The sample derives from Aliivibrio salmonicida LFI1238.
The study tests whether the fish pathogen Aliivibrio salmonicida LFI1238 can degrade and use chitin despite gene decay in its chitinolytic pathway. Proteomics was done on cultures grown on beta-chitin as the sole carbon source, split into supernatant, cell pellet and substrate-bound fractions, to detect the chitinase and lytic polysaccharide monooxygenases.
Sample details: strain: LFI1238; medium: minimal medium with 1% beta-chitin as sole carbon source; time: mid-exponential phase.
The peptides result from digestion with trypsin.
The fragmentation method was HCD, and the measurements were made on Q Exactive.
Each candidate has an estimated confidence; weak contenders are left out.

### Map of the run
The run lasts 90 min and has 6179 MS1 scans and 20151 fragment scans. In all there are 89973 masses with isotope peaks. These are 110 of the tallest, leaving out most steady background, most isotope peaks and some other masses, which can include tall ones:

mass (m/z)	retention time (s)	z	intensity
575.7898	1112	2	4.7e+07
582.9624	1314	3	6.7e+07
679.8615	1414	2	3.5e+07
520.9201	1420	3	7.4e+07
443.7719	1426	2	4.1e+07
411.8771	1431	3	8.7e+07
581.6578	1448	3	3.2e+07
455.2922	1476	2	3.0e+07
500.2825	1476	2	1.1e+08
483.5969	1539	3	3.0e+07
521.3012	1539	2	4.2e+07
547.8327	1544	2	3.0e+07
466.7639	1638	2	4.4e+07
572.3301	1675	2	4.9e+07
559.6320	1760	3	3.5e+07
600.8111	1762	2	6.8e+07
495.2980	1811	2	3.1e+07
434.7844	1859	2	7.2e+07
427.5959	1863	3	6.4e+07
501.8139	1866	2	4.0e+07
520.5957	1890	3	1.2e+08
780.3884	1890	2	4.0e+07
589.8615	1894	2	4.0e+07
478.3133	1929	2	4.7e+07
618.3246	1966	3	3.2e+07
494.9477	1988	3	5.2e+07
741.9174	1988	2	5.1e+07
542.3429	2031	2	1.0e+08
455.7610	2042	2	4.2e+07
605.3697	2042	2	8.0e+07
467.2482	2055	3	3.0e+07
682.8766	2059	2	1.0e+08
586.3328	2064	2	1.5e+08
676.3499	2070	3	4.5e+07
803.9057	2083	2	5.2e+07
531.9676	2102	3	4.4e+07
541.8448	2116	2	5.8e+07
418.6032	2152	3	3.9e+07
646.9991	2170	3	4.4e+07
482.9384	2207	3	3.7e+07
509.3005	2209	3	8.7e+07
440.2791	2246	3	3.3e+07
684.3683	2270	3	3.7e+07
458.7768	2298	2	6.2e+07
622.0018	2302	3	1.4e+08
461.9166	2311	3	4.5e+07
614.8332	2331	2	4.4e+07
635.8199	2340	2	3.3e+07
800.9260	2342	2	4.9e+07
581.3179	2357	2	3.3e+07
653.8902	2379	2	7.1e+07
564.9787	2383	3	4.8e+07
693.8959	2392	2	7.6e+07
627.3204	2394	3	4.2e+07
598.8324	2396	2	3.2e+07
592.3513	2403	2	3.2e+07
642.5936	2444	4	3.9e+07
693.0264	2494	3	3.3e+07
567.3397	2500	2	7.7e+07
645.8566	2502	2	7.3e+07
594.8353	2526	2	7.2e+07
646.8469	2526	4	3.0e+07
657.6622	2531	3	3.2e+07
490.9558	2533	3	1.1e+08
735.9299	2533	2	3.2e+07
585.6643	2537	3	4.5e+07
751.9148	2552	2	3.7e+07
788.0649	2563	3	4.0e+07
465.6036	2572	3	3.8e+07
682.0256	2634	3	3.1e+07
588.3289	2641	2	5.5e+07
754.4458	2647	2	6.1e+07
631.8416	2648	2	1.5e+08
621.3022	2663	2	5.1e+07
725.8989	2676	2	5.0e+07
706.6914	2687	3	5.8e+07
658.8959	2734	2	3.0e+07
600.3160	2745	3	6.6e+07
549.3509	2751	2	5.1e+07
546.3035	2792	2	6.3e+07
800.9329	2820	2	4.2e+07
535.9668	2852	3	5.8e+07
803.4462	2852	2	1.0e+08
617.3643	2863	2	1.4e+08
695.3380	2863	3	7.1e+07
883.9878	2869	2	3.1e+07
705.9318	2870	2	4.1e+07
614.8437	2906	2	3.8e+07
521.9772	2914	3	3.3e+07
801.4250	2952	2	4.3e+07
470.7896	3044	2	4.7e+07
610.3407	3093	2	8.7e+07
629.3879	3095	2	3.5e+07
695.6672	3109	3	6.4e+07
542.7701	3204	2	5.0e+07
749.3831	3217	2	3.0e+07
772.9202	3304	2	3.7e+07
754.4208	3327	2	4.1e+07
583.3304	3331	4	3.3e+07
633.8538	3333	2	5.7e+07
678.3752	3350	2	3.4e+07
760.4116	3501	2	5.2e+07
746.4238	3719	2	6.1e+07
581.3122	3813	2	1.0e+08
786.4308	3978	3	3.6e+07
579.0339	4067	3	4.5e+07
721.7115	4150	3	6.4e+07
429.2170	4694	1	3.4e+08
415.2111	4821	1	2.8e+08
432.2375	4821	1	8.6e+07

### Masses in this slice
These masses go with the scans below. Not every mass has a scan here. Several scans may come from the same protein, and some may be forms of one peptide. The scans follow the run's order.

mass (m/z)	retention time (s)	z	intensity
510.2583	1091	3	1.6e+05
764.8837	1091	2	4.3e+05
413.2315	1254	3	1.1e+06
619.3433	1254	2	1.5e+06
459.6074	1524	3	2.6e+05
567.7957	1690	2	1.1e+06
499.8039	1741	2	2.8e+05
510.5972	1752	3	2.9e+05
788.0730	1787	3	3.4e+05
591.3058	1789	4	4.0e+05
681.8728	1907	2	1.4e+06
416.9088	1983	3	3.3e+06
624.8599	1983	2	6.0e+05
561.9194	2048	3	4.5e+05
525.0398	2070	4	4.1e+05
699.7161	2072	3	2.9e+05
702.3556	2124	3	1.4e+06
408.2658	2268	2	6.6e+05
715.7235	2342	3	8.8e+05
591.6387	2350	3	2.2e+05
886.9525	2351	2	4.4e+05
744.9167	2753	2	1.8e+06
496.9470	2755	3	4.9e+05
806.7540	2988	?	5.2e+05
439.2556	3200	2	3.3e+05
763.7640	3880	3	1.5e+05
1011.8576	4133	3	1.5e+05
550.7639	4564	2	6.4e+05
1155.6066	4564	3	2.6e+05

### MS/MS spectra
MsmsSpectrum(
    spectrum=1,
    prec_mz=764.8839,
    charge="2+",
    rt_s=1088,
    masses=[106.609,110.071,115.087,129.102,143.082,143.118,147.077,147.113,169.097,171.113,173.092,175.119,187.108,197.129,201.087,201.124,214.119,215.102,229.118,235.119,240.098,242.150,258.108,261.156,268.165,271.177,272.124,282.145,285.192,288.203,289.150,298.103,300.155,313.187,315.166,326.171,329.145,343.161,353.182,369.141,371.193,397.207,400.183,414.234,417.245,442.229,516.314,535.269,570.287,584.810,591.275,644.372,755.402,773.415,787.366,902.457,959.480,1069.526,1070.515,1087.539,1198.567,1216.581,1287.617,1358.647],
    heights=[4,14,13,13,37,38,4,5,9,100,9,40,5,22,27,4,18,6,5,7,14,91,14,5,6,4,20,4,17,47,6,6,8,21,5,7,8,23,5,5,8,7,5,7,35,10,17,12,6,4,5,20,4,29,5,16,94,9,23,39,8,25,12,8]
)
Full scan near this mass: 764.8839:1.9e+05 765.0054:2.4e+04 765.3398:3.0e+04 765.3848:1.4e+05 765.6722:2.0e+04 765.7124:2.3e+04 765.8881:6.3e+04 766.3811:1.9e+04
Peak assignments: y1 at 175.119; y2 at 288.203; y3 at 417.245; y4 at 516.314; y5 at 644.372; y6 at 773.415; y7 at 902.457; y8 at 959.480; y9 at 1087.539; y10 at 1216.581; y11 at 1287.617; y12 at 1358.647; b2 at 171.113; b3 at 242.150; b4 at 313.187; b5 at 442.229; b6 at 570.287; y2-NH3 at 271.177; y6-H2O at 755.402; y9-H2O at 1069.526; y9-NH3 at 1070.515; y9-H2O^2 at 535.269; y10-H2O at 1198.567; a2 at 143.118; a4 at 285.192; a5 at 414.234; int. AA-CO at 115.087; int. AA at 143.082; int. AE-CO at 173.092; int. AE at 201.087; int. VE-CO at 201.124; int. AAA at 214.119; int. VE at 229.118; int. EQ-H2O at 240.098; int. EQ at 258.108; int. AAE at 272.124; int. AEQ at 329.145; int. AAAE at 343.161; int. AAEQ at 400.183
Candidates:
1. VAAAEQGEEQVEIR (very high, 99%)
From: Phosphoribosylformylglycinamidine cyclo-ligase (purM, B6EJU3)

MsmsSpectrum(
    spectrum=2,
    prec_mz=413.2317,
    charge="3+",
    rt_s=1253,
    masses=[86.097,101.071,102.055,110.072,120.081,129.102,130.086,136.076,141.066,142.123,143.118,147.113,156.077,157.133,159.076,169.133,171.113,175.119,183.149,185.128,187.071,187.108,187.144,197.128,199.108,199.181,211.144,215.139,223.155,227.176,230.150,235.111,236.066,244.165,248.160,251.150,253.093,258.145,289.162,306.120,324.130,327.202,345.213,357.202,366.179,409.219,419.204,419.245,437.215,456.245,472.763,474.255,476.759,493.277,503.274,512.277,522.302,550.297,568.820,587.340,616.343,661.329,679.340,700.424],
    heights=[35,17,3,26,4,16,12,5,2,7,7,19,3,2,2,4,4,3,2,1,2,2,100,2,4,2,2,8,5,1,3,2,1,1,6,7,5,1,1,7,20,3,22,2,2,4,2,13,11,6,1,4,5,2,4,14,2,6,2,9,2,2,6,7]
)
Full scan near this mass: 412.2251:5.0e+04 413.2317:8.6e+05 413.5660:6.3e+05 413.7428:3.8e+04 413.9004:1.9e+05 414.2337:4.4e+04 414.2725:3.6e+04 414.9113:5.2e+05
Peak assignments: y1 at 147.113; y2 at 248.160; y3 at 345.213; y4 at 474.255; y5 at 587.340; y6 at 700.424; y7^2 at 419.245; y8^2 at 476.759; y9^2 at 512.277; y10^2 at 568.820; b2 at 215.139; y1-H2O at 129.102; y1-NH3 at 130.086; y2-H2O at 230.150; y3-H2O at 327.202; y4-H2O at 456.245; y9-H2O^2 at 503.274; b2-H2O at 197.128; a2 at 187.144; int. IA-CO at 157.133; int. AD-CO at 159.076; int. PT-CO at 171.113; int. IA at 185.128; int. AD at 187.071; int. PT at 199.108; int. LI-CO at 199.181; int. HL-CO at 223.155; int. LI at 227.176; int. HL at 251.150; int. DH at 253.093; int. ADH at 324.130; int. DHL at 366.179; int. IADH at 437.215; int. HLIE at 493.277; L/I immonium at 86.097; E immonium at 102.055; H immonium at 110.072
Candidates:
1. TIADHLIEPTK (very high, 99%)
From: Phosphoribosylformylglycinamidine cyclo-ligase (purM, B6EJU3)

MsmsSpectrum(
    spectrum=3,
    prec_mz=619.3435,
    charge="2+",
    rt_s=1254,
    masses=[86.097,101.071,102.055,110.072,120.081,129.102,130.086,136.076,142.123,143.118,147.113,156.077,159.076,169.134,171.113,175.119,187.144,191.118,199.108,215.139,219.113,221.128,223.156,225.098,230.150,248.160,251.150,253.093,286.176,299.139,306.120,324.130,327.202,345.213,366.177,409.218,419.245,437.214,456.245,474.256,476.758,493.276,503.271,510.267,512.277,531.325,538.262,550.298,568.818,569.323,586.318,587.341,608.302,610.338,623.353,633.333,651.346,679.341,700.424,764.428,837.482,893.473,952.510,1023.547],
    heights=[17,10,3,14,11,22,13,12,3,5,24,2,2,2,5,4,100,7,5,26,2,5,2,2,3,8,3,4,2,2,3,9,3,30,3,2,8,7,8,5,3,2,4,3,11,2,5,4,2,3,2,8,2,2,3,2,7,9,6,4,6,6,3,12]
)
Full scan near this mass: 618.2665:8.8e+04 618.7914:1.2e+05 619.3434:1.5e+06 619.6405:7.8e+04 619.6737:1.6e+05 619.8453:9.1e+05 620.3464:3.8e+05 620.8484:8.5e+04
Same neutral mass as scan 2, in a different charge state and at about the same time. Recurring here: scan 2's y3, y4, y5, y6, y7^2, y8^2, y9^2 and y10^2.
Peak assignments: y1 at 147.113; y2 at 248.160; y3 at 345.213; y4 at 474.256; y5 at 587.341; y6 at 700.424; y7 at 837.482; y7^2 at 419.245; y8 at 952.510; y8^2 at 476.758; y9 at 1023.547; y9^2 at 512.277; y10^2 at 568.818; b2 at 215.139; b3 at 286.176; b5 at 538.262; b6 at 651.346; b7 at 764.428; b8 at 893.473; y1-H2O at 129.102; y1-NH3 at 130.086; y2-H2O at 230.150; y3-H2O at 327.202; y4-H2O at 456.245; y9-H2O^2 at 503.271; b6-H2O at 633.333; a2 at 187.144; a5 at 510.267; a6 at 623.353; prec-H2O^2 at 610.338; int. PT-CO at 171.113; int. PT at 199.108; int. HL-CO at 223.156; int. DH-CO at 225.098; int. HL at 251.150; int. DH at 253.093; int. ADH at 324.130; int. DHL at 366.177; int. IADH at 437.214; int. HLIE at 493.276; L/I immonium at 86.097; E immonium at 102.055; H immonium at 110.072; y10^2 13C at 569.323
Candidates:
1. TIADHLIEPTK (very high, 99%)
From: Phosphoribosylformylglycinamidine cyclo-ligase (purM, B6EJU3)

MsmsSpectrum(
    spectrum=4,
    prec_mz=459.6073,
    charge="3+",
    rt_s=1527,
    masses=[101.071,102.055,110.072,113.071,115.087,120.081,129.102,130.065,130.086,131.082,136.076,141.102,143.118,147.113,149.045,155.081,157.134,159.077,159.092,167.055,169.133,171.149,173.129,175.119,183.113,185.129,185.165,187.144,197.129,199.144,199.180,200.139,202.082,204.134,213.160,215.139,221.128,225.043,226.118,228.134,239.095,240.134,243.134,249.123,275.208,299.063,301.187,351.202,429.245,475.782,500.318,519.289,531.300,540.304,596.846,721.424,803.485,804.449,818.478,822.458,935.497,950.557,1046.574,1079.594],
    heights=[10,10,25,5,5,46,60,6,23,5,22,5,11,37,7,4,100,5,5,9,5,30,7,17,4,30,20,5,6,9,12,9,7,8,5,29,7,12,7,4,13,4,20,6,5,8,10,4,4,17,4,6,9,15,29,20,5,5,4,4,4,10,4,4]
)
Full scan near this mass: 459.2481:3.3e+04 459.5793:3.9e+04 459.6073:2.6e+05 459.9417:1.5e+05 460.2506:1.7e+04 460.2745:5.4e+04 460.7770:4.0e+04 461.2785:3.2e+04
Peak assignments: y1 at 147.113; y2 at 275.208; y4 at 500.318; y6 at 803.485; y7 at 950.557; y7^2 at 475.782; y8 at 1079.594; y8^2 at 540.304; y9^2 at 596.846; b2 at 185.129; y1-H2O at 129.102; y1-NH3 at 130.086; y8-H2O^2 at 531.300; a2 at 157.134; Q immonium at 101.071; E immonium at 102.055; F immonium at 120.081
Candidates:
1. ALLEFFRPQKK (very high, 99%)
From: Cell division topological specificity factor (minE, B6EIV6)

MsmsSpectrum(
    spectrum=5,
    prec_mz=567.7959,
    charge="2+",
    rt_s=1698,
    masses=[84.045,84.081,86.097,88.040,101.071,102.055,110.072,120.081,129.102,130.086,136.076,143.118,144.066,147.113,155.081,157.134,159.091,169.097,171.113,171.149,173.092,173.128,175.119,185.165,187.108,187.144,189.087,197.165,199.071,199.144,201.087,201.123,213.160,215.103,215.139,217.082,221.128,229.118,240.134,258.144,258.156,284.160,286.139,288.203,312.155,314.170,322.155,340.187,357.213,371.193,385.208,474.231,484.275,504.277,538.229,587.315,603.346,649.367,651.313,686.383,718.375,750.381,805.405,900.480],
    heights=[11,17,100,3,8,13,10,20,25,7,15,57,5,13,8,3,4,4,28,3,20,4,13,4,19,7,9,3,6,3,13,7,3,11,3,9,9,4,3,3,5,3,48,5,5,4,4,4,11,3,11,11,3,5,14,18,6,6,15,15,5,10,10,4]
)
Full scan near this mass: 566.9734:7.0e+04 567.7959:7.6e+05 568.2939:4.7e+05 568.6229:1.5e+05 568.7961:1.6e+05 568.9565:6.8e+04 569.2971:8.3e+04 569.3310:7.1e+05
Peak assignments: y1 at 175.119; y2 at 322.155; y4 at 538.229; y5 at 651.313; y6 at 750.381; b2 at 171.113; b3 at 286.139; b4 at 385.208; b5 at 484.275; y2-CH4SO at 258.156; y5-CH4SO at 587.315; y6-CH4SO at 686.383; y8-CH4SO at 900.480; y8-NH3^2 at 474.231; a2 at 143.118; a3 at 258.144; a4 at 357.213; int. VV-CO at 171.149; int. LS-CO at 173.128; int. VL-CO at 185.165; int. DV-CO at 187.108; int. SE-CO at 189.087; int. SE-H2O at 199.071; int. VV at 199.144; int. LS at 201.123; int. VL at 213.160; int. DV at 215.103; int. SE at 217.082; int. ID at 229.118; int. DVV at 314.170; E-H2O immonium at 84.045; L/I immonium at 86.097; D immonium at 88.040; E immonium at 102.055
Candidates:
1. GIDVVLSEM(+15.99)R (very high, 99%)
From: Large ribosomal subunit protein bL28 (rpmB, B6EPP2)

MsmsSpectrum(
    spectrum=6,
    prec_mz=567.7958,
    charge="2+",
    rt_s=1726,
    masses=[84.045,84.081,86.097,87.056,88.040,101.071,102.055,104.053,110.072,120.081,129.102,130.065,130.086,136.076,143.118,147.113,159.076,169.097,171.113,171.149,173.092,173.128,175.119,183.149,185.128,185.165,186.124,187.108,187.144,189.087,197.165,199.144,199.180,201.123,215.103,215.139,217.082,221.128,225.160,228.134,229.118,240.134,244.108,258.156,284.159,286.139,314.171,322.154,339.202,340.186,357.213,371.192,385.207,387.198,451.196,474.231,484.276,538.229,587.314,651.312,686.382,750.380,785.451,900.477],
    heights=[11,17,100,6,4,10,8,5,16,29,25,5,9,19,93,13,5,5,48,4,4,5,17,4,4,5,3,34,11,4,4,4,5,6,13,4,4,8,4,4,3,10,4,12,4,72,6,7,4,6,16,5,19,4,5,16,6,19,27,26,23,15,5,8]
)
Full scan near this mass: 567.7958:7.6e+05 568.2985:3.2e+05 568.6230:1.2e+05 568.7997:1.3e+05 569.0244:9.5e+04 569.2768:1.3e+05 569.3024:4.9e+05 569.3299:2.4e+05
Same precursor as scan 5 and at about the same time. Shared peaks include that scan's b3, b4, b5, y1, y2, y4, y5 and y6.
Peak assignments: y1 at 175.119; y2 at 322.154; y3 at 451.196; y4 at 538.229; y5 at 651.312; y6 at 750.380; b2 at 171.113; b3 at 286.139; b4 at 385.207; b5 at 484.276; y2-CH4SO at 258.156; y3-CH4SO at 387.198; y5-CH4SO at 587.314; y6-CH4SO at 686.382; y7-CH4SO at 785.451; y8-CH4SO at 900.477; y8-NH3^2 at 474.231; a2 at 143.118; a4 at 357.213; int. VV-CO at 171.149; int. LS-CO at 173.128; int. DV-CO at 187.108; int. SE-CO at 189.087; int. VV at 199.144; int. LS at 201.123; int. DV at 215.103; int. SE at 217.082; int. ID at 229.118; int. DVV at 314.171; E-H2O immonium at 84.045; L/I immonium at 86.097; D immonium at 88.040; E immonium at 102.055; M immonium at 104.053
Candidates:
1. GIDVVLSEM(+15.99)R (very high, 99%)
From: Large ribosomal subunit protein bL28 (rpmB, B6EPP2)

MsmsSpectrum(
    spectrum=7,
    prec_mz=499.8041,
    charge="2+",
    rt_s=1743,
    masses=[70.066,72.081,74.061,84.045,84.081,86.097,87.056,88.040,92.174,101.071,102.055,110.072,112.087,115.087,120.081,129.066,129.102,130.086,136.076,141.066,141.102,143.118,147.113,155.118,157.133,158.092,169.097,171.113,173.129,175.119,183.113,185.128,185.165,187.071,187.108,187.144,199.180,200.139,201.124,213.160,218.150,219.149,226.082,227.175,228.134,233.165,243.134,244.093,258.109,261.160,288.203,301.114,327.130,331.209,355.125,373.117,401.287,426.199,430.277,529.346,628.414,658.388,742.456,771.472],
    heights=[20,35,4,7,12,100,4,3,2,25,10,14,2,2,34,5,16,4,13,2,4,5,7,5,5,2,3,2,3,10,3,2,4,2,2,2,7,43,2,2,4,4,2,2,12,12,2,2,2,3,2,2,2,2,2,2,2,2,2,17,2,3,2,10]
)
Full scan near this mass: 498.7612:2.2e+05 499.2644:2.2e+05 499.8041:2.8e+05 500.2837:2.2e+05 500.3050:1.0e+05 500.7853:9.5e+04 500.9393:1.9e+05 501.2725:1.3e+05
Peak assignments: y1 at 147.113; y2 at 218.150; y7 at 771.472; b2 at 228.134; y1-H2O at 129.102; y1-NH3 at 130.086; y2-NH3 at 201.124; a1 at 87.056; a2 at 200.139; Q-NH3 immonium at 84.045; K-NH3 immonium at 84.081; L/I immonium at 86.097; Q immonium at 101.071
Candidates:
1. NIALQQLAK (moderate, 80%)
From: Lipopolysaccharide assembly protein B (lapB, B6EIY3), if the peptide is right

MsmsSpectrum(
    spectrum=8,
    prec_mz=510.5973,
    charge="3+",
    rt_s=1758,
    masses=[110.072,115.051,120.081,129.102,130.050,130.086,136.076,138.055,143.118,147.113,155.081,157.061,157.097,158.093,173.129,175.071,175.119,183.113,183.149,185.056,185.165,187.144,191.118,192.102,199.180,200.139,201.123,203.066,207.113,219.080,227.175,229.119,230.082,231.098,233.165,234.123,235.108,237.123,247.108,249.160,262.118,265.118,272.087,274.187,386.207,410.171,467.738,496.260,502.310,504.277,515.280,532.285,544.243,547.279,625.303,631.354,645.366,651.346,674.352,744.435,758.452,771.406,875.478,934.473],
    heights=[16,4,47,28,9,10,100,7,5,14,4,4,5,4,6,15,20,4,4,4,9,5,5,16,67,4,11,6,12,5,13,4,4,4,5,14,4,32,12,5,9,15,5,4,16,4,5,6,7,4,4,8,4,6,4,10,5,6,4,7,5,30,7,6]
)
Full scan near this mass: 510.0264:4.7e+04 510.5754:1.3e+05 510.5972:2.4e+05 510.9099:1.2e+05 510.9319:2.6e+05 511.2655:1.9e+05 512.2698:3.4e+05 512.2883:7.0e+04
Peak assignments: none made
Candidates: none found

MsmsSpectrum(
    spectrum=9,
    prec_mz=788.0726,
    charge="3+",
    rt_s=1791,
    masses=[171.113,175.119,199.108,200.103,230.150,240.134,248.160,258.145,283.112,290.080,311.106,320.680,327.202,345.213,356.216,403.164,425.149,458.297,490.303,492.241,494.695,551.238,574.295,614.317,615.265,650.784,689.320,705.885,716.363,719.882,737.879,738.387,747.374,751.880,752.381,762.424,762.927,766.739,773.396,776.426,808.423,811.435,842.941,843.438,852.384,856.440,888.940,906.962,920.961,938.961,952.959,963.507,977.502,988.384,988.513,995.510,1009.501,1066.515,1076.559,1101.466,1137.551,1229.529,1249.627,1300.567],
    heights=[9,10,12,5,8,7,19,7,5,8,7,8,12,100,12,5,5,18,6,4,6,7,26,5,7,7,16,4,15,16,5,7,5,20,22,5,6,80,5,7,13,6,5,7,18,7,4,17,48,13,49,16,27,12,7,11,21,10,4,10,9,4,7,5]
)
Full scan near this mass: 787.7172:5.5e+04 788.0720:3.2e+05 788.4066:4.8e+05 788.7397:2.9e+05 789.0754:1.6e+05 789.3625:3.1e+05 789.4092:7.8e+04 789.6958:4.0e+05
Peak assignments: y2 at 248.160; y3 at 345.213; y4 at 458.297; y6 at 747.374; y9 at 988.513; y12 at 1249.627; b5^2 at 320.680; b12^2 at 614.317; b14^2 at 716.363; b15^2 at 751.880; b16^2 at 808.423; b18^2 at 952.959; b19^2 at 1009.501; y2-H2O at 230.150; y3-H2O at 327.202; b9-NH3^2 at 492.241; prec-CH4SO^3 at 766.739; int. LC(+57.02)E at 403.164; b15^2 13C at 752.381
Candidates:
1. TRRPEVM(+15.99)GGIGGFGALC(+57.02)ELPTK (high, 90%)
From: Phosphoribosylformylglycinamidine cyclo-ligase (purM, B6EJU3)

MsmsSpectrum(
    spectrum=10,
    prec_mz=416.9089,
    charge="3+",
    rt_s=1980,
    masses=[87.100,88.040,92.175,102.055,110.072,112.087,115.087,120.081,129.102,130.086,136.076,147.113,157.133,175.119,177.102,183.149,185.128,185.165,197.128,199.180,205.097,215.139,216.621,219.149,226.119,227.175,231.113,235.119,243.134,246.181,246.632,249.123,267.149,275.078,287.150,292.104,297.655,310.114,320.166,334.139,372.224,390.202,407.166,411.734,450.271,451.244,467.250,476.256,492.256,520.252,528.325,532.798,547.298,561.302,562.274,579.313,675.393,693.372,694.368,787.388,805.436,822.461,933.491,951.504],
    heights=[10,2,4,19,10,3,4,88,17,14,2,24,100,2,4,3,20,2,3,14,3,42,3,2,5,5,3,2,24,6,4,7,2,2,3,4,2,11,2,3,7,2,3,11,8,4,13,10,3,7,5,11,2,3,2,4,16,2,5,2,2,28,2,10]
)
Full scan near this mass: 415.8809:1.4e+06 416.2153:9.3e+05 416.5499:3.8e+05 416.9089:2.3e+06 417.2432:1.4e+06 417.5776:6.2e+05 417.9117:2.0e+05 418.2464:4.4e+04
Against scan 4, the neutral mass is about 128.10 Da lighter. Shared peaks include scan 4's b2 and y1. Shifted by that mass, divided by the ion's charge: that scan's y4 to 372.224 (y3 here), y6 to 675.393 (y5 here), y7 to 822.461 (y6 here), y7^2 to 411.734 (y6^2 here), y8 to 951.504 (y7 here).
Peak assignments: y1 at 147.113; y3 at 372.224; y4 at 528.325; y5 at 675.393; y6 at 822.461; y6^2 at 411.734; y7 at 951.504; y7^2 at 476.256; y8^2 at 532.798; b2 at 185.128; y1-H2O at 129.102; y1-NH3 at 130.086; y6-NH3 at 805.436; y7-H2O at 933.491; y7-H2O^2 at 467.250; a2 at 157.133; int. LL-CO at 199.180; int. LE-CO at 215.139; int. PQ at 226.119; int. LL at 227.175; int. LE at 243.134; int. LEF at 390.202; int. FFR at 451.244; E immonium at 102.055; R-NH3 immonium at 112.087; F immonium at 120.081
Candidates:
1. ALLEFFRPQK (very high, 99%)
From: Cell division topological specificity factor (minE, B6EIV6)
Probably mixed in: DGHPLFEGFVK (3+), giving y2 at 246.181; b3 at 310.114; b4 at 407.166; y4 at 450.271; b5 at 520.252; y5 at 579.313

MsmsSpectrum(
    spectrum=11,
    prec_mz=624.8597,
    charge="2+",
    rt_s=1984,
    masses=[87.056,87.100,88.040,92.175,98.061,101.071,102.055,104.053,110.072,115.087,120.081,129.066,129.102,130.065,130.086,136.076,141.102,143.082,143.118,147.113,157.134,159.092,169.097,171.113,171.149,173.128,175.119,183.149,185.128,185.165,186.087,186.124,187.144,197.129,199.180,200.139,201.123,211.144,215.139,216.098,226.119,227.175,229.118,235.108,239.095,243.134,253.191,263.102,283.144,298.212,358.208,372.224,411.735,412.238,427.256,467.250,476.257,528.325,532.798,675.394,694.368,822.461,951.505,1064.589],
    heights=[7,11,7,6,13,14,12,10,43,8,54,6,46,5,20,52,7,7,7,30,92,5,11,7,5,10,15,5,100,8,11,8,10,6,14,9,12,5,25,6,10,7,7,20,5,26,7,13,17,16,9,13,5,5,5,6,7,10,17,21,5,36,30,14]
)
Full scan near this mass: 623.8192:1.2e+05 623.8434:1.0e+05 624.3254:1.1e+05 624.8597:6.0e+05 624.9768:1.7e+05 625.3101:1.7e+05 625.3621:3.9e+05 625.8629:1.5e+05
The same neutral mass as scan 10, in a different charge state and at about the same time. Shared peaks include that scan's y3, y4, y5, y6, y6^2, y7, y7^2 and y8^2.
Peak assignments: y1 at 147.113; y3 at 372.224; y4 at 528.325; y5 at 675.394; y6 at 822.461; y6^2 at 411.735; y7 at 951.505; y7^2 at 476.257; y8 at 1064.589; y8^2 at 532.798; b2 at 185.128; b3 at 298.212; b4 at 427.256; y1-H2O at 129.102; y1-NH3 at 130.086; y7-H2O^2 at 467.250; a2 at 157.134; int. LL-CO at 199.180; int. LE-CO at 215.139; int. PQ at 226.119; int. LL at 227.175; int. LE at 243.134; Q immonium at 101.071; E immonium at 102.055; F immonium at 120.081; y6^2 13C at 412.238
Candidates:
1. ALLEFFRPQK (very high, 99%)
From: Cell division topological specificity factor (minE, B6EIV6)

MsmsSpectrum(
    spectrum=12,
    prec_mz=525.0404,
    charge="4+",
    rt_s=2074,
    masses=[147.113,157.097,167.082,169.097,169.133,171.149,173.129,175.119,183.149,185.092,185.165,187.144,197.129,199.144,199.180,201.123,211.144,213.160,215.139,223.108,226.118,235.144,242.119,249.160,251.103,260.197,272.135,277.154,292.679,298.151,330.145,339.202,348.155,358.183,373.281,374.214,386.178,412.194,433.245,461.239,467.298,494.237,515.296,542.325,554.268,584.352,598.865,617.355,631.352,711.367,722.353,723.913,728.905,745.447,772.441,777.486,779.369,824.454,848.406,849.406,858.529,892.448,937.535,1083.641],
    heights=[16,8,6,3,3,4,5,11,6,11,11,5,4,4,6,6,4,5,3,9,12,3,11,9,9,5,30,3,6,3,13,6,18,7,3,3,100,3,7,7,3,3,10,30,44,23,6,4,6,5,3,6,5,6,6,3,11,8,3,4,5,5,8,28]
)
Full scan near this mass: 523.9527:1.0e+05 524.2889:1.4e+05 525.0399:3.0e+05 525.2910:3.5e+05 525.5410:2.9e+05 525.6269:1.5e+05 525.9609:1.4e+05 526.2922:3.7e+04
Peak assignments: y1 at 147.113; y2 at 260.197; y3 at 373.281; y3^2 at 187.144; y5 at 617.355; y6 at 745.447; y7 at 858.529; y9 at 1083.641; y9^2 at 542.325; y10^2 at 598.865; y12^2 at 723.913; y13^2 at 772.441; y13^3 at 515.296; b2 at 272.135; b4 at 386.178; b5^2 at 242.119; b6 at 554.268; a4 at 358.183; int. PS-CO at 157.097; int. PS-H2O at 167.082; int. PA at 169.097; int. LP-CO at 183.149; int. PS at 185.092; int. LP at 211.144; int. SY-CO at 223.108; int. PQ at 226.118; int. YL-CO at 249.160; int. SY at 251.103; int. YL at 277.154; int. PSY-H2O at 330.145; int. LPQ at 339.202; int. PSY at 348.155; int. PSYL at 461.239; int. PQLK at 467.298; int. PQLKED at 711.367
Candidates:
1. RN(+0.98)GGPAPSYLPQLKEDILK (high, 90%)
From: Cell division topological specificity factor (minE, B6EIV6)

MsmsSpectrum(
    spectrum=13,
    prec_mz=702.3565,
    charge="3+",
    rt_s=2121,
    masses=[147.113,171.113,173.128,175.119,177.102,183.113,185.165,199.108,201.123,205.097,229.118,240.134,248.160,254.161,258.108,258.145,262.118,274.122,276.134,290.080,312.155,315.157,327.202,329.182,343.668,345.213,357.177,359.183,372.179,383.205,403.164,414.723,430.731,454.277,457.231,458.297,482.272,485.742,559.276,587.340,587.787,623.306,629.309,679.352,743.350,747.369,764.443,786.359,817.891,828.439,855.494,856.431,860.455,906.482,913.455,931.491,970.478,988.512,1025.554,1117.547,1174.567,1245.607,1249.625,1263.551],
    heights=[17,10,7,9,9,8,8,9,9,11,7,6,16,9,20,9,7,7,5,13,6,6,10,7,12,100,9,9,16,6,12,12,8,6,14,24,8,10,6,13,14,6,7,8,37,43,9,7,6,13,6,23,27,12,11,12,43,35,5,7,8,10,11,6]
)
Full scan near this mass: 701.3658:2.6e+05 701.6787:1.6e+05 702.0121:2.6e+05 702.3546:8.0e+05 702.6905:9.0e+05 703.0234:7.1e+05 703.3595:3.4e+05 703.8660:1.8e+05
Compared with scan 9, the neutral mass is about 257.15 Da lighter. Recurring here: scan 9's y2, y3, y4, y6, y9 and y12. Moved by the same mass, divided by the ion's charge: scan 9's b12^2 to 485.742 (b10^2 here), b14^2 to 587.787 (b12^2 here), b15^2 to 623.306 (b13^2 here).
Peak assignments: y1 at 147.113; y2 at 248.160; y3 at 345.213; y4 at 458.297; y5 at 587.340; y6 at 747.369; y7 at 860.455; y7^2 at 430.731; y8 at 931.491; y9 at 988.512; y12 at 1249.625; b2 at 254.161; b3 at 383.205; b4 at 482.272; b5 at 629.309; b5^2 at 315.157; b6^2 at 343.668; b7 at 743.350; b7^2 at 372.179; b8 at 856.431; b9 at 913.455; b9^2 at 457.231; b10 at 970.478; b10^2 at 485.742; b11 at 1117.547; b11^2 at 559.276; b12 at 1174.567; b12^2 at 587.787; b13 at 1245.607; b13^2 at 623.306; y3-H2O at 327.202; b7-CH4SO at 679.352; b10-CH4SO at 906.482; a4 at 454.277; a8 at 828.439; int. GI at 171.113; int. GF-CO at 177.102; int. PT at 199.108; int. EV-CO at 201.123; int. GF at 205.097; int. EV at 229.118; int. GGF at 262.118; int. LC(+57.02) at 274.122; int. FGA at 276.134; int. C(+57.02)E at 290.080; int. LC(+57.02)E at 403.164
Candidates:
1. RPEVM(+15.99)GGIGGFGALC(+57.02)ELPTK (very high, 99%)
From: Phosphoribosylformylglycinamidine cyclo-ligase (purM, B6EJU3)

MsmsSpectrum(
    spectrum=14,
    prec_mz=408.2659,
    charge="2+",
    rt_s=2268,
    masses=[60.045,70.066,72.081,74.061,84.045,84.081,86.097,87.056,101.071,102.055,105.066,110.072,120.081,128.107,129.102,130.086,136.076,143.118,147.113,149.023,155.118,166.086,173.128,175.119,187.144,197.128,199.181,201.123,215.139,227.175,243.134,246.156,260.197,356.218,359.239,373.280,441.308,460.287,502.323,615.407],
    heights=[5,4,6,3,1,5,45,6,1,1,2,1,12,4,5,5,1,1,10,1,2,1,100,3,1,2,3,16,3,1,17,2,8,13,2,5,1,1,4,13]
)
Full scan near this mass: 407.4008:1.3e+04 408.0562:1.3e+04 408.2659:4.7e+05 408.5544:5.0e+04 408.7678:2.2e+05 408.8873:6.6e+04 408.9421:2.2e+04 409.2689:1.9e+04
Peak assignments: y1 at 147.113; y2 at 260.197; y3 at 373.280; y4 at 502.323; y5 at 615.407; b2 at 201.123; y1-H2O at 129.102; y1-NH3 at 130.086; a1 at 60.045; a2 at 173.128; int. IL-CO at 199.181; int. LE-CO at 215.139; int. IL at 227.175; int. LE at 243.134; int. ILE at 356.218; E-H2O immonium at 84.045; K-NH3 immonium at 84.081; L/I immonium at 86.097; E immonium at 102.055
Candidates:
1. SILELIK (very high, 99%)
From: D-methionine transport ATP-binding protein MetN (metN, B6EHZ2)

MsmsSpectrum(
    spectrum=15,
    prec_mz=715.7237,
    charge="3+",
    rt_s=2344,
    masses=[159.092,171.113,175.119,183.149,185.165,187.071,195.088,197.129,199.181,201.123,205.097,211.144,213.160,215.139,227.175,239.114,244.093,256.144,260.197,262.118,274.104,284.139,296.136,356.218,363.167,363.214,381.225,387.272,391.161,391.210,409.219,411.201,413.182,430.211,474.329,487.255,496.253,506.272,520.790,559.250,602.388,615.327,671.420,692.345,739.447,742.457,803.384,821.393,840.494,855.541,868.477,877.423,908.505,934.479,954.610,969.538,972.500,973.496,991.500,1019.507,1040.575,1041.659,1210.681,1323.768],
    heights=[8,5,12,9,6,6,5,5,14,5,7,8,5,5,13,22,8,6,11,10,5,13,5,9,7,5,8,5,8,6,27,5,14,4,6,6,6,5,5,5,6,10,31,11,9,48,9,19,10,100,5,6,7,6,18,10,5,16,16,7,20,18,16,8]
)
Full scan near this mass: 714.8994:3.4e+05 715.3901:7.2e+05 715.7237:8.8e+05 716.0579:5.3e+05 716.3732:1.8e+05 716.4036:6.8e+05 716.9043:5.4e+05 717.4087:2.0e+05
Peak assignments: none made
Candidates: no confident match
Seems to contain ions of: FGGESVLAGNIIVR (2+), giving y1 at 175.119; b2 at 205.097; b3 at 262.118; y3 at 387.272; b4 at 391.161; y6 at 671.420; y7 at 742.457; y8 at 855.541; y9 at 954.610

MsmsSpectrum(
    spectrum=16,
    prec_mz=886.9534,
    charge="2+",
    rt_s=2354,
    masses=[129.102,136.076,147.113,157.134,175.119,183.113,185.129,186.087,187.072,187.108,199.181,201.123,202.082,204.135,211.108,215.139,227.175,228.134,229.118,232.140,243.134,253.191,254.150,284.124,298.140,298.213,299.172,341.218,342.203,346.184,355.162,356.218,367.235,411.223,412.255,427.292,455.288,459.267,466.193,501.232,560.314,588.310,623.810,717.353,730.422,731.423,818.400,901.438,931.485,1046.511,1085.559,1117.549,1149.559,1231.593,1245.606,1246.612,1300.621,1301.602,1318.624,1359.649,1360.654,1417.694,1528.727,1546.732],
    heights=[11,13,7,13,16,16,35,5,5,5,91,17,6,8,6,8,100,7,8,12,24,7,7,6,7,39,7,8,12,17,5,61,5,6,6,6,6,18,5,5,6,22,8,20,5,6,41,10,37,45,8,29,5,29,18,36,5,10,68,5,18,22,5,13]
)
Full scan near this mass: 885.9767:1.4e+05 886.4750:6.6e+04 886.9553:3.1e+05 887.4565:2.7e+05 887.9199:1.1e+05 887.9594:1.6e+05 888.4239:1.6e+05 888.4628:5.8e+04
Peak assignments: y1 at 175.119; y2 at 232.140; y3 at 346.184; y4 at 459.267; y5 at 588.310; y6 at 717.353; y7 at 818.400; y8 at 931.485; y9 at 1046.511; y10 at 1117.549; y11 at 1231.593; y12 at 1318.624; y13 at 1417.694; y14 at 1546.732; b2 at 227.175; b3 at 356.218; b4 at 455.288; y12-H2O at 1300.621; y12-NH3 at 1301.602; y14-H2O at 1528.727; a2 at 199.181; a4 at 427.292; int. NA at 186.087; int. AD at 187.072; int. VS at 187.108; int. EV-CO at 201.123; int. SN at 202.082; int. EV-H2O at 211.108; int. LT at 215.139; int. LN at 228.134; int. EV at 229.118; int. LE at 243.134; int. LEV at 342.203
Candidates:
1. ILEVSNADLTEELNGR (very high, 99%)
From: Phosphoribosylformylglycinamidine cyclo-ligase (purM, B6EJU3)

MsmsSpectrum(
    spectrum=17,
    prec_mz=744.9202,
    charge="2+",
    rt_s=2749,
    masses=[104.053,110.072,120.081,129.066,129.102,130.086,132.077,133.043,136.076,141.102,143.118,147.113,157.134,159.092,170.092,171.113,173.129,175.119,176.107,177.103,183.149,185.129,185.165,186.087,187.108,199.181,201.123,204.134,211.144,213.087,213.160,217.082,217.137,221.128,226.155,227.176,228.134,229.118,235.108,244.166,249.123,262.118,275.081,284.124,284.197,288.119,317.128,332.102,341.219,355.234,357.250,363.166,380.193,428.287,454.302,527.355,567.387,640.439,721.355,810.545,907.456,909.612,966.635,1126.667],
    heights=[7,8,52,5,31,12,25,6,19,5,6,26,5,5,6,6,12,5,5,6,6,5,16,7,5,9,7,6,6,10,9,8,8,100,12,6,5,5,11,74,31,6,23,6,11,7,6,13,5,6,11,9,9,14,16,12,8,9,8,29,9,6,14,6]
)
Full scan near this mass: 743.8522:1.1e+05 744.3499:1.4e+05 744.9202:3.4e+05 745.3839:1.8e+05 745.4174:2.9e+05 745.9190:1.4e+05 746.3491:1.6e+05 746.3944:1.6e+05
Peak assignments: y1 at 147.113; y2 at 244.166; y3 at 357.250; y4 at 428.287; y5 at 527.355; y6 at 640.439; y8 at 810.545; y9 at 909.612; y10 at 966.635; y11 at 1126.667; b2 at 249.123; b3 at 363.166; y1-H2O at 129.102; y1-NH3 at 130.086; y2-H2O at 226.155; a2 at 221.128; int. GL-CO at 143.118; int. AL-CO at 157.134; int. GL at 171.113; int. LP-CO at 183.149; int. AL at 185.129; int. IV-CO at 185.165; int. LI-CO at 199.181; int. LP at 211.144; int. IV at 213.160; int. LI at 227.176; int. FN at 262.118; int. NC(+57.02) at 275.081; int. GLI at 284.197; int. C(+57.02)GV at 317.128; int. NC(+57.02)G at 332.102; F immonium at 120.081; C(cam) immonium at 133.043
Candidates:
1. TFNC(+57.02)GVGLIVALPK (very high, 99%)
From: Phosphoribosylformylglycinamidine cyclo-ligase (purM, B6EJU3)

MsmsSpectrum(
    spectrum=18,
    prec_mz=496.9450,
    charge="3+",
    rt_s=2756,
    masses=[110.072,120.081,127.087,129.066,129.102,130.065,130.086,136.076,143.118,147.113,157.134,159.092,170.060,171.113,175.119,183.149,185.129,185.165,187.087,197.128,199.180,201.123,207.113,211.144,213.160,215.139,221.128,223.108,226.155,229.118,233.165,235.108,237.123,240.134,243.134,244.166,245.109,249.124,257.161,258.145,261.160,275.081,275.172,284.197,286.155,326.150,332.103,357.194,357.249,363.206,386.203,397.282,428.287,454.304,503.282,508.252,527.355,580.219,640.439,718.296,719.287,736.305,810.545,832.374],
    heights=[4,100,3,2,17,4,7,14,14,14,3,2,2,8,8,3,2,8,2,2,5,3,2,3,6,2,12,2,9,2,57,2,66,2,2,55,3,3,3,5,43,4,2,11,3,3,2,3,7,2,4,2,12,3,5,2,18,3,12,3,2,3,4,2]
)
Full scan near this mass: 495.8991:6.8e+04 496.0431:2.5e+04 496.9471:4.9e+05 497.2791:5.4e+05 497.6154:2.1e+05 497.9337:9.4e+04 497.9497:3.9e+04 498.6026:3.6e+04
The same neutral mass as scan 17, at another charge and at about the same time. The peaks in common include scan 17's b2, y1, y2, y3, y4, y5, y6 and y8.
Peak assignments: y1 at 147.113; y2 at 244.166; y3 at 357.249; y4 at 428.287; y5 at 527.355; y6 at 640.439; y8 at 810.545; b2 at 249.124; b5 at 580.219; b7 at 736.305; y1-H2O at 129.102; y1-NH3 at 130.086; y2-H2O at 226.155; b7-H2O at 718.296; b7-NH3 at 719.287; b8-NH3 at 832.374; a2 at 221.128; int. GL-CO at 143.118; int. AL-CO at 157.134; int. GL at 171.113; int. LP-CO at 183.149; int. AL at 185.129; int. IV-CO at 185.165; int. LP at 211.144; int. IV at 213.160; int. NC(+57.02) at 275.081; int. GLI at 284.197; int. NC(+57.02)G at 332.103; int. LIVA at 397.282; F immonium at 120.081
Candidates:
1. TFNC(+57.02)GVGLIVALPK (very high, 99%)
From: Phosphoribosylformylglycinamidine cyclo-ligase (purM, B6EJU3)

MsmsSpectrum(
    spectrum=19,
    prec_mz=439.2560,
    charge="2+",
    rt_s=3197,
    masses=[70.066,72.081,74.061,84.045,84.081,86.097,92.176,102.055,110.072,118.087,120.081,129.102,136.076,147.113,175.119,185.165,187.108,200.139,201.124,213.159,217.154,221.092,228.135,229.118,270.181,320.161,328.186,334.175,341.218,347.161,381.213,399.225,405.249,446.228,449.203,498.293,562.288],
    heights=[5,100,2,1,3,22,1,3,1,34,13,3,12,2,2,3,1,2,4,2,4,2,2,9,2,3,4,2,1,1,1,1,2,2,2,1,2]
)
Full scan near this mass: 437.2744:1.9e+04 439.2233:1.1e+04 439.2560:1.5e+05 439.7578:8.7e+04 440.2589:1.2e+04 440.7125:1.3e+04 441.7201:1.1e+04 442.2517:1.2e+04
Peak assignments: y1 at 118.087; y2 at 217.154; b2 at 229.118; b3 at 328.186; b5 at 498.293; a2 at 201.124; int. VL-CO at 185.165; int. VL at 213.159; int. GY at 221.092; int. VLG at 270.181; int. GYV at 320.161; int. LGY at 334.175; int. EVLG at 399.225; V immonium at 72.081; E-H2O immonium at 84.045; L/I immonium at 86.097; E immonium at 102.055; Y immonium at 136.076
Candidates:
1. VEVLGYVV (moderate, 65%)
From: D-methionine transport ATP-binding protein MetN (metN, B6EHZ2), if the peptide is right

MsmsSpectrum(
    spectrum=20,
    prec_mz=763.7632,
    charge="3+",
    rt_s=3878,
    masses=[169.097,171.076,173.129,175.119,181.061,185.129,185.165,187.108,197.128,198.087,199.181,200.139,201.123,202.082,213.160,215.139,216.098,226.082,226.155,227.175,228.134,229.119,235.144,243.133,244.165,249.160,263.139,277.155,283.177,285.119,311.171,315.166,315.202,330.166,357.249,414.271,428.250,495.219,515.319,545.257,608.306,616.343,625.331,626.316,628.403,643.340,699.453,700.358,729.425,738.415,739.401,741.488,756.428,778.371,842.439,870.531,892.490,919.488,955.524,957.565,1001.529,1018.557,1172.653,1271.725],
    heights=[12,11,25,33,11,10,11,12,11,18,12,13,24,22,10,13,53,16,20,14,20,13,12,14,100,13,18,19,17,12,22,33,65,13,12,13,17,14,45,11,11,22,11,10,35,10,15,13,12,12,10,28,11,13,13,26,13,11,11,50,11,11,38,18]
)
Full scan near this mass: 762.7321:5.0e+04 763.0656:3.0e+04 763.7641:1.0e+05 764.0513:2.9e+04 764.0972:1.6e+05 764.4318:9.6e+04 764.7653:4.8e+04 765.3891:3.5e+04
Peak assignments: y2 at 244.165; y3 at 315.202; y4 at 414.271; y5 at 515.319; y6 at 628.403; y7 at 741.488; y8 at 870.531; y9 at 957.565; y11 at 1172.653; y12 at 1271.725; b3 at 216.098; b7 at 643.340; b8 at 756.428; b9 at 919.488; b10 at 1018.557; y2-H2O at 226.155; y5-H2O^2 at 249.160; b3-H2O at 198.087; b4-H2O at 311.171; b7-H2O at 625.331; b7-NH3 at 626.316; b8-H2O at 738.415; b8-NH3 at 739.401; b10-NH3 at 1001.529; int. AP at 169.097; int. SI-CO at 173.129; int. VS at 187.108; int. IT-H2O at 197.128; int. IL-CO at 199.181; int. NI-CO at 200.139; int. SI at 201.123; int. SN at 202.082; int. IT at 215.139; int. IL at 227.175; int. NI at 228.134; int. YV-CO at 235.144; int. EL at 243.133; int. YV at 263.139; int. LY at 277.155; int. ISN at 315.166; int. SEL at 330.166; int. ISNI at 428.250
Candidates:
1. GASISNILYVVSQSELITVAPK (very high, 99%)
From: Probable HTH-type transcriptional regulator LeuO (leuO, B6EMM9)

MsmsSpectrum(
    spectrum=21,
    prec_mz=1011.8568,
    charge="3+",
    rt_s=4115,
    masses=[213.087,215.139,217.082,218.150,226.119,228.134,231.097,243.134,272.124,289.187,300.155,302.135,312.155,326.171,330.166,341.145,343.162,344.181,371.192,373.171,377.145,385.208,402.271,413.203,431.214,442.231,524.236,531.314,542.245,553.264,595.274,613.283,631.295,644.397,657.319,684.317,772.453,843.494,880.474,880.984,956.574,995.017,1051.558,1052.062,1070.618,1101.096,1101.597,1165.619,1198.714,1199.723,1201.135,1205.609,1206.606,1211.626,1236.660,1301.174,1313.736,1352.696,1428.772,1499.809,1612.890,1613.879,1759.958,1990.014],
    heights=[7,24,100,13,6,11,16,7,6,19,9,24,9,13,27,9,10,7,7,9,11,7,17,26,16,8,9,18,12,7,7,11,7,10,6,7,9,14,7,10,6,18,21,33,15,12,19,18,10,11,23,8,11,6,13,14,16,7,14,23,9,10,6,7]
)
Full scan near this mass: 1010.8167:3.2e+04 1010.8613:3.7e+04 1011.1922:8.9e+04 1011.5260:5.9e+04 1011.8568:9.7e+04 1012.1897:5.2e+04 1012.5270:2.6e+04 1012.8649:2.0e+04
Peak assignments: none made
Candidates: none found

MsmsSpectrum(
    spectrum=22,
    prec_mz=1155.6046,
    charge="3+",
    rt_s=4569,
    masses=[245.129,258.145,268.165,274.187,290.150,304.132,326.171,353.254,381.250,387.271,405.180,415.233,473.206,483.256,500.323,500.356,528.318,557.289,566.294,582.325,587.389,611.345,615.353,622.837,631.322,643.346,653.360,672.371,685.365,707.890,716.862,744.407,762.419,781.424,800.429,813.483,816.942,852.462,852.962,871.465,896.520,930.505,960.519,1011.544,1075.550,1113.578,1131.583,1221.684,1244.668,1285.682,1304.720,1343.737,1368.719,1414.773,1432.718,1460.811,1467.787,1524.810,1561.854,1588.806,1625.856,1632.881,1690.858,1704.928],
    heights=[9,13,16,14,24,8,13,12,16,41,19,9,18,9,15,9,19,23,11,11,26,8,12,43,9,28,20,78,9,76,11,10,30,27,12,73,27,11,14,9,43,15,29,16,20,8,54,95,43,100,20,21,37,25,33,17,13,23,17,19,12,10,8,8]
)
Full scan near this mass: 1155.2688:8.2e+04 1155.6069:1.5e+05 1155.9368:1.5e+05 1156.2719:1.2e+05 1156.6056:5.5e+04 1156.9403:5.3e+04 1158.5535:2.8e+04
Peak assignments: none made
Candidates: no confident match
Seems to contain ions of: FPLGISFPAGSGLVAFAAATGVM(+15.99)PLDM(+15.99)PESILVR (3+), giving b2 at 245.129; y2 at 274.187; y3 at 387.271; b4 at 415.233; y4 at 500.356; b5 at 528.318; y5 at 587.389; b6 at 615.353; b7 at 762.419; y7 at 813.483; b9 at 930.505; y8 at 960.519; y9 at 1075.550; b12 at 1131.583; b13 at 1244.668; y11 at 1285.682; b14 at 1343.737; b15 at 1414.773; y12 at 1432.718; y14 at 1588.806; b17 at 1632.881

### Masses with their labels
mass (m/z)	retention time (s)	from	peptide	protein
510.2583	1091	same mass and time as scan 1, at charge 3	VAAAEQGEEQVEIR	purM
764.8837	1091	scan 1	VAAAEQGEEQVEIR	purM
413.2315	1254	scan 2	TIADHLIEPTK	purM
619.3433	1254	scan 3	TIADHLIEPTK	purM
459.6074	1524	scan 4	ALLEFFRPQKK	minE
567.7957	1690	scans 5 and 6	GIDVVLSEM(+15.99)R	rpmB
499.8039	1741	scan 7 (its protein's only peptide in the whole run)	NIALQQLAK (uncertain)	lapB, if the peptide is right (rests on one peptide)
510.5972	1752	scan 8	no label	-
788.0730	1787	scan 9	TRRPEVM(+15.99)GGIGGFGALC(+57.02)ELPTK	purM
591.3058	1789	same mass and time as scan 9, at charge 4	TRRPEVM(+15.99)GGIGGFGALC(+57.02)ELPTK	purM
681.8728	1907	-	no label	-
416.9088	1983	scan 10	ALLEFFRPQK	minE
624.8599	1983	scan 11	ALLEFFRPQK	minE
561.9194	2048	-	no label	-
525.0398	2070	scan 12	RN(+0.98)GGPAPSYLPQLKEDILK	minE
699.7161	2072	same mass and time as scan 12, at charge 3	RN(+0.98)GGPAPSYLPQLKEDILK	minE
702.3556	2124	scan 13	RPEVM(+15.99)GGIGGFGALC(+57.02)ELPTK	purM
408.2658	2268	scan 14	SILELIK	metN
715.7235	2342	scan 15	no label	-
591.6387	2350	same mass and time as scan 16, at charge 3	ILEVSNADLTEELNGR	purM
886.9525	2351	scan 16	ILEVSNADLTEELNGR	purM
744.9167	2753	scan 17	TFNC(+57.02)GVGLIVALPK	purM
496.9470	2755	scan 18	TFNC(+57.02)GVGLIVALPK	purM
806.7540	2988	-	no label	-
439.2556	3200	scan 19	VEVLGYVV (uncertain)	metN, if the peptide is right
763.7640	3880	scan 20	GASISNILYVVSQSELITVAPK	leuO
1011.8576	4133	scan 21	no label	-
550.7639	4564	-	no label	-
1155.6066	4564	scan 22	no label	-

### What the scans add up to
- Scans 1, 2, 3, 9, 13, 16, 17 and 18: 6 peptides of Phosphoribosylformylglycinamidine cyclo-ligase (purM, B6EJU3). These scans cover residues 34-55, 201-227, 297-310 and 333-346 of its 346 residues.
- Scans 4, 10, 11 and 12: 3 peptides of Cell division topological specificity factor (minE, B6EIV6). These scans cover residues 2-12 and 30-48 of its 86 residues.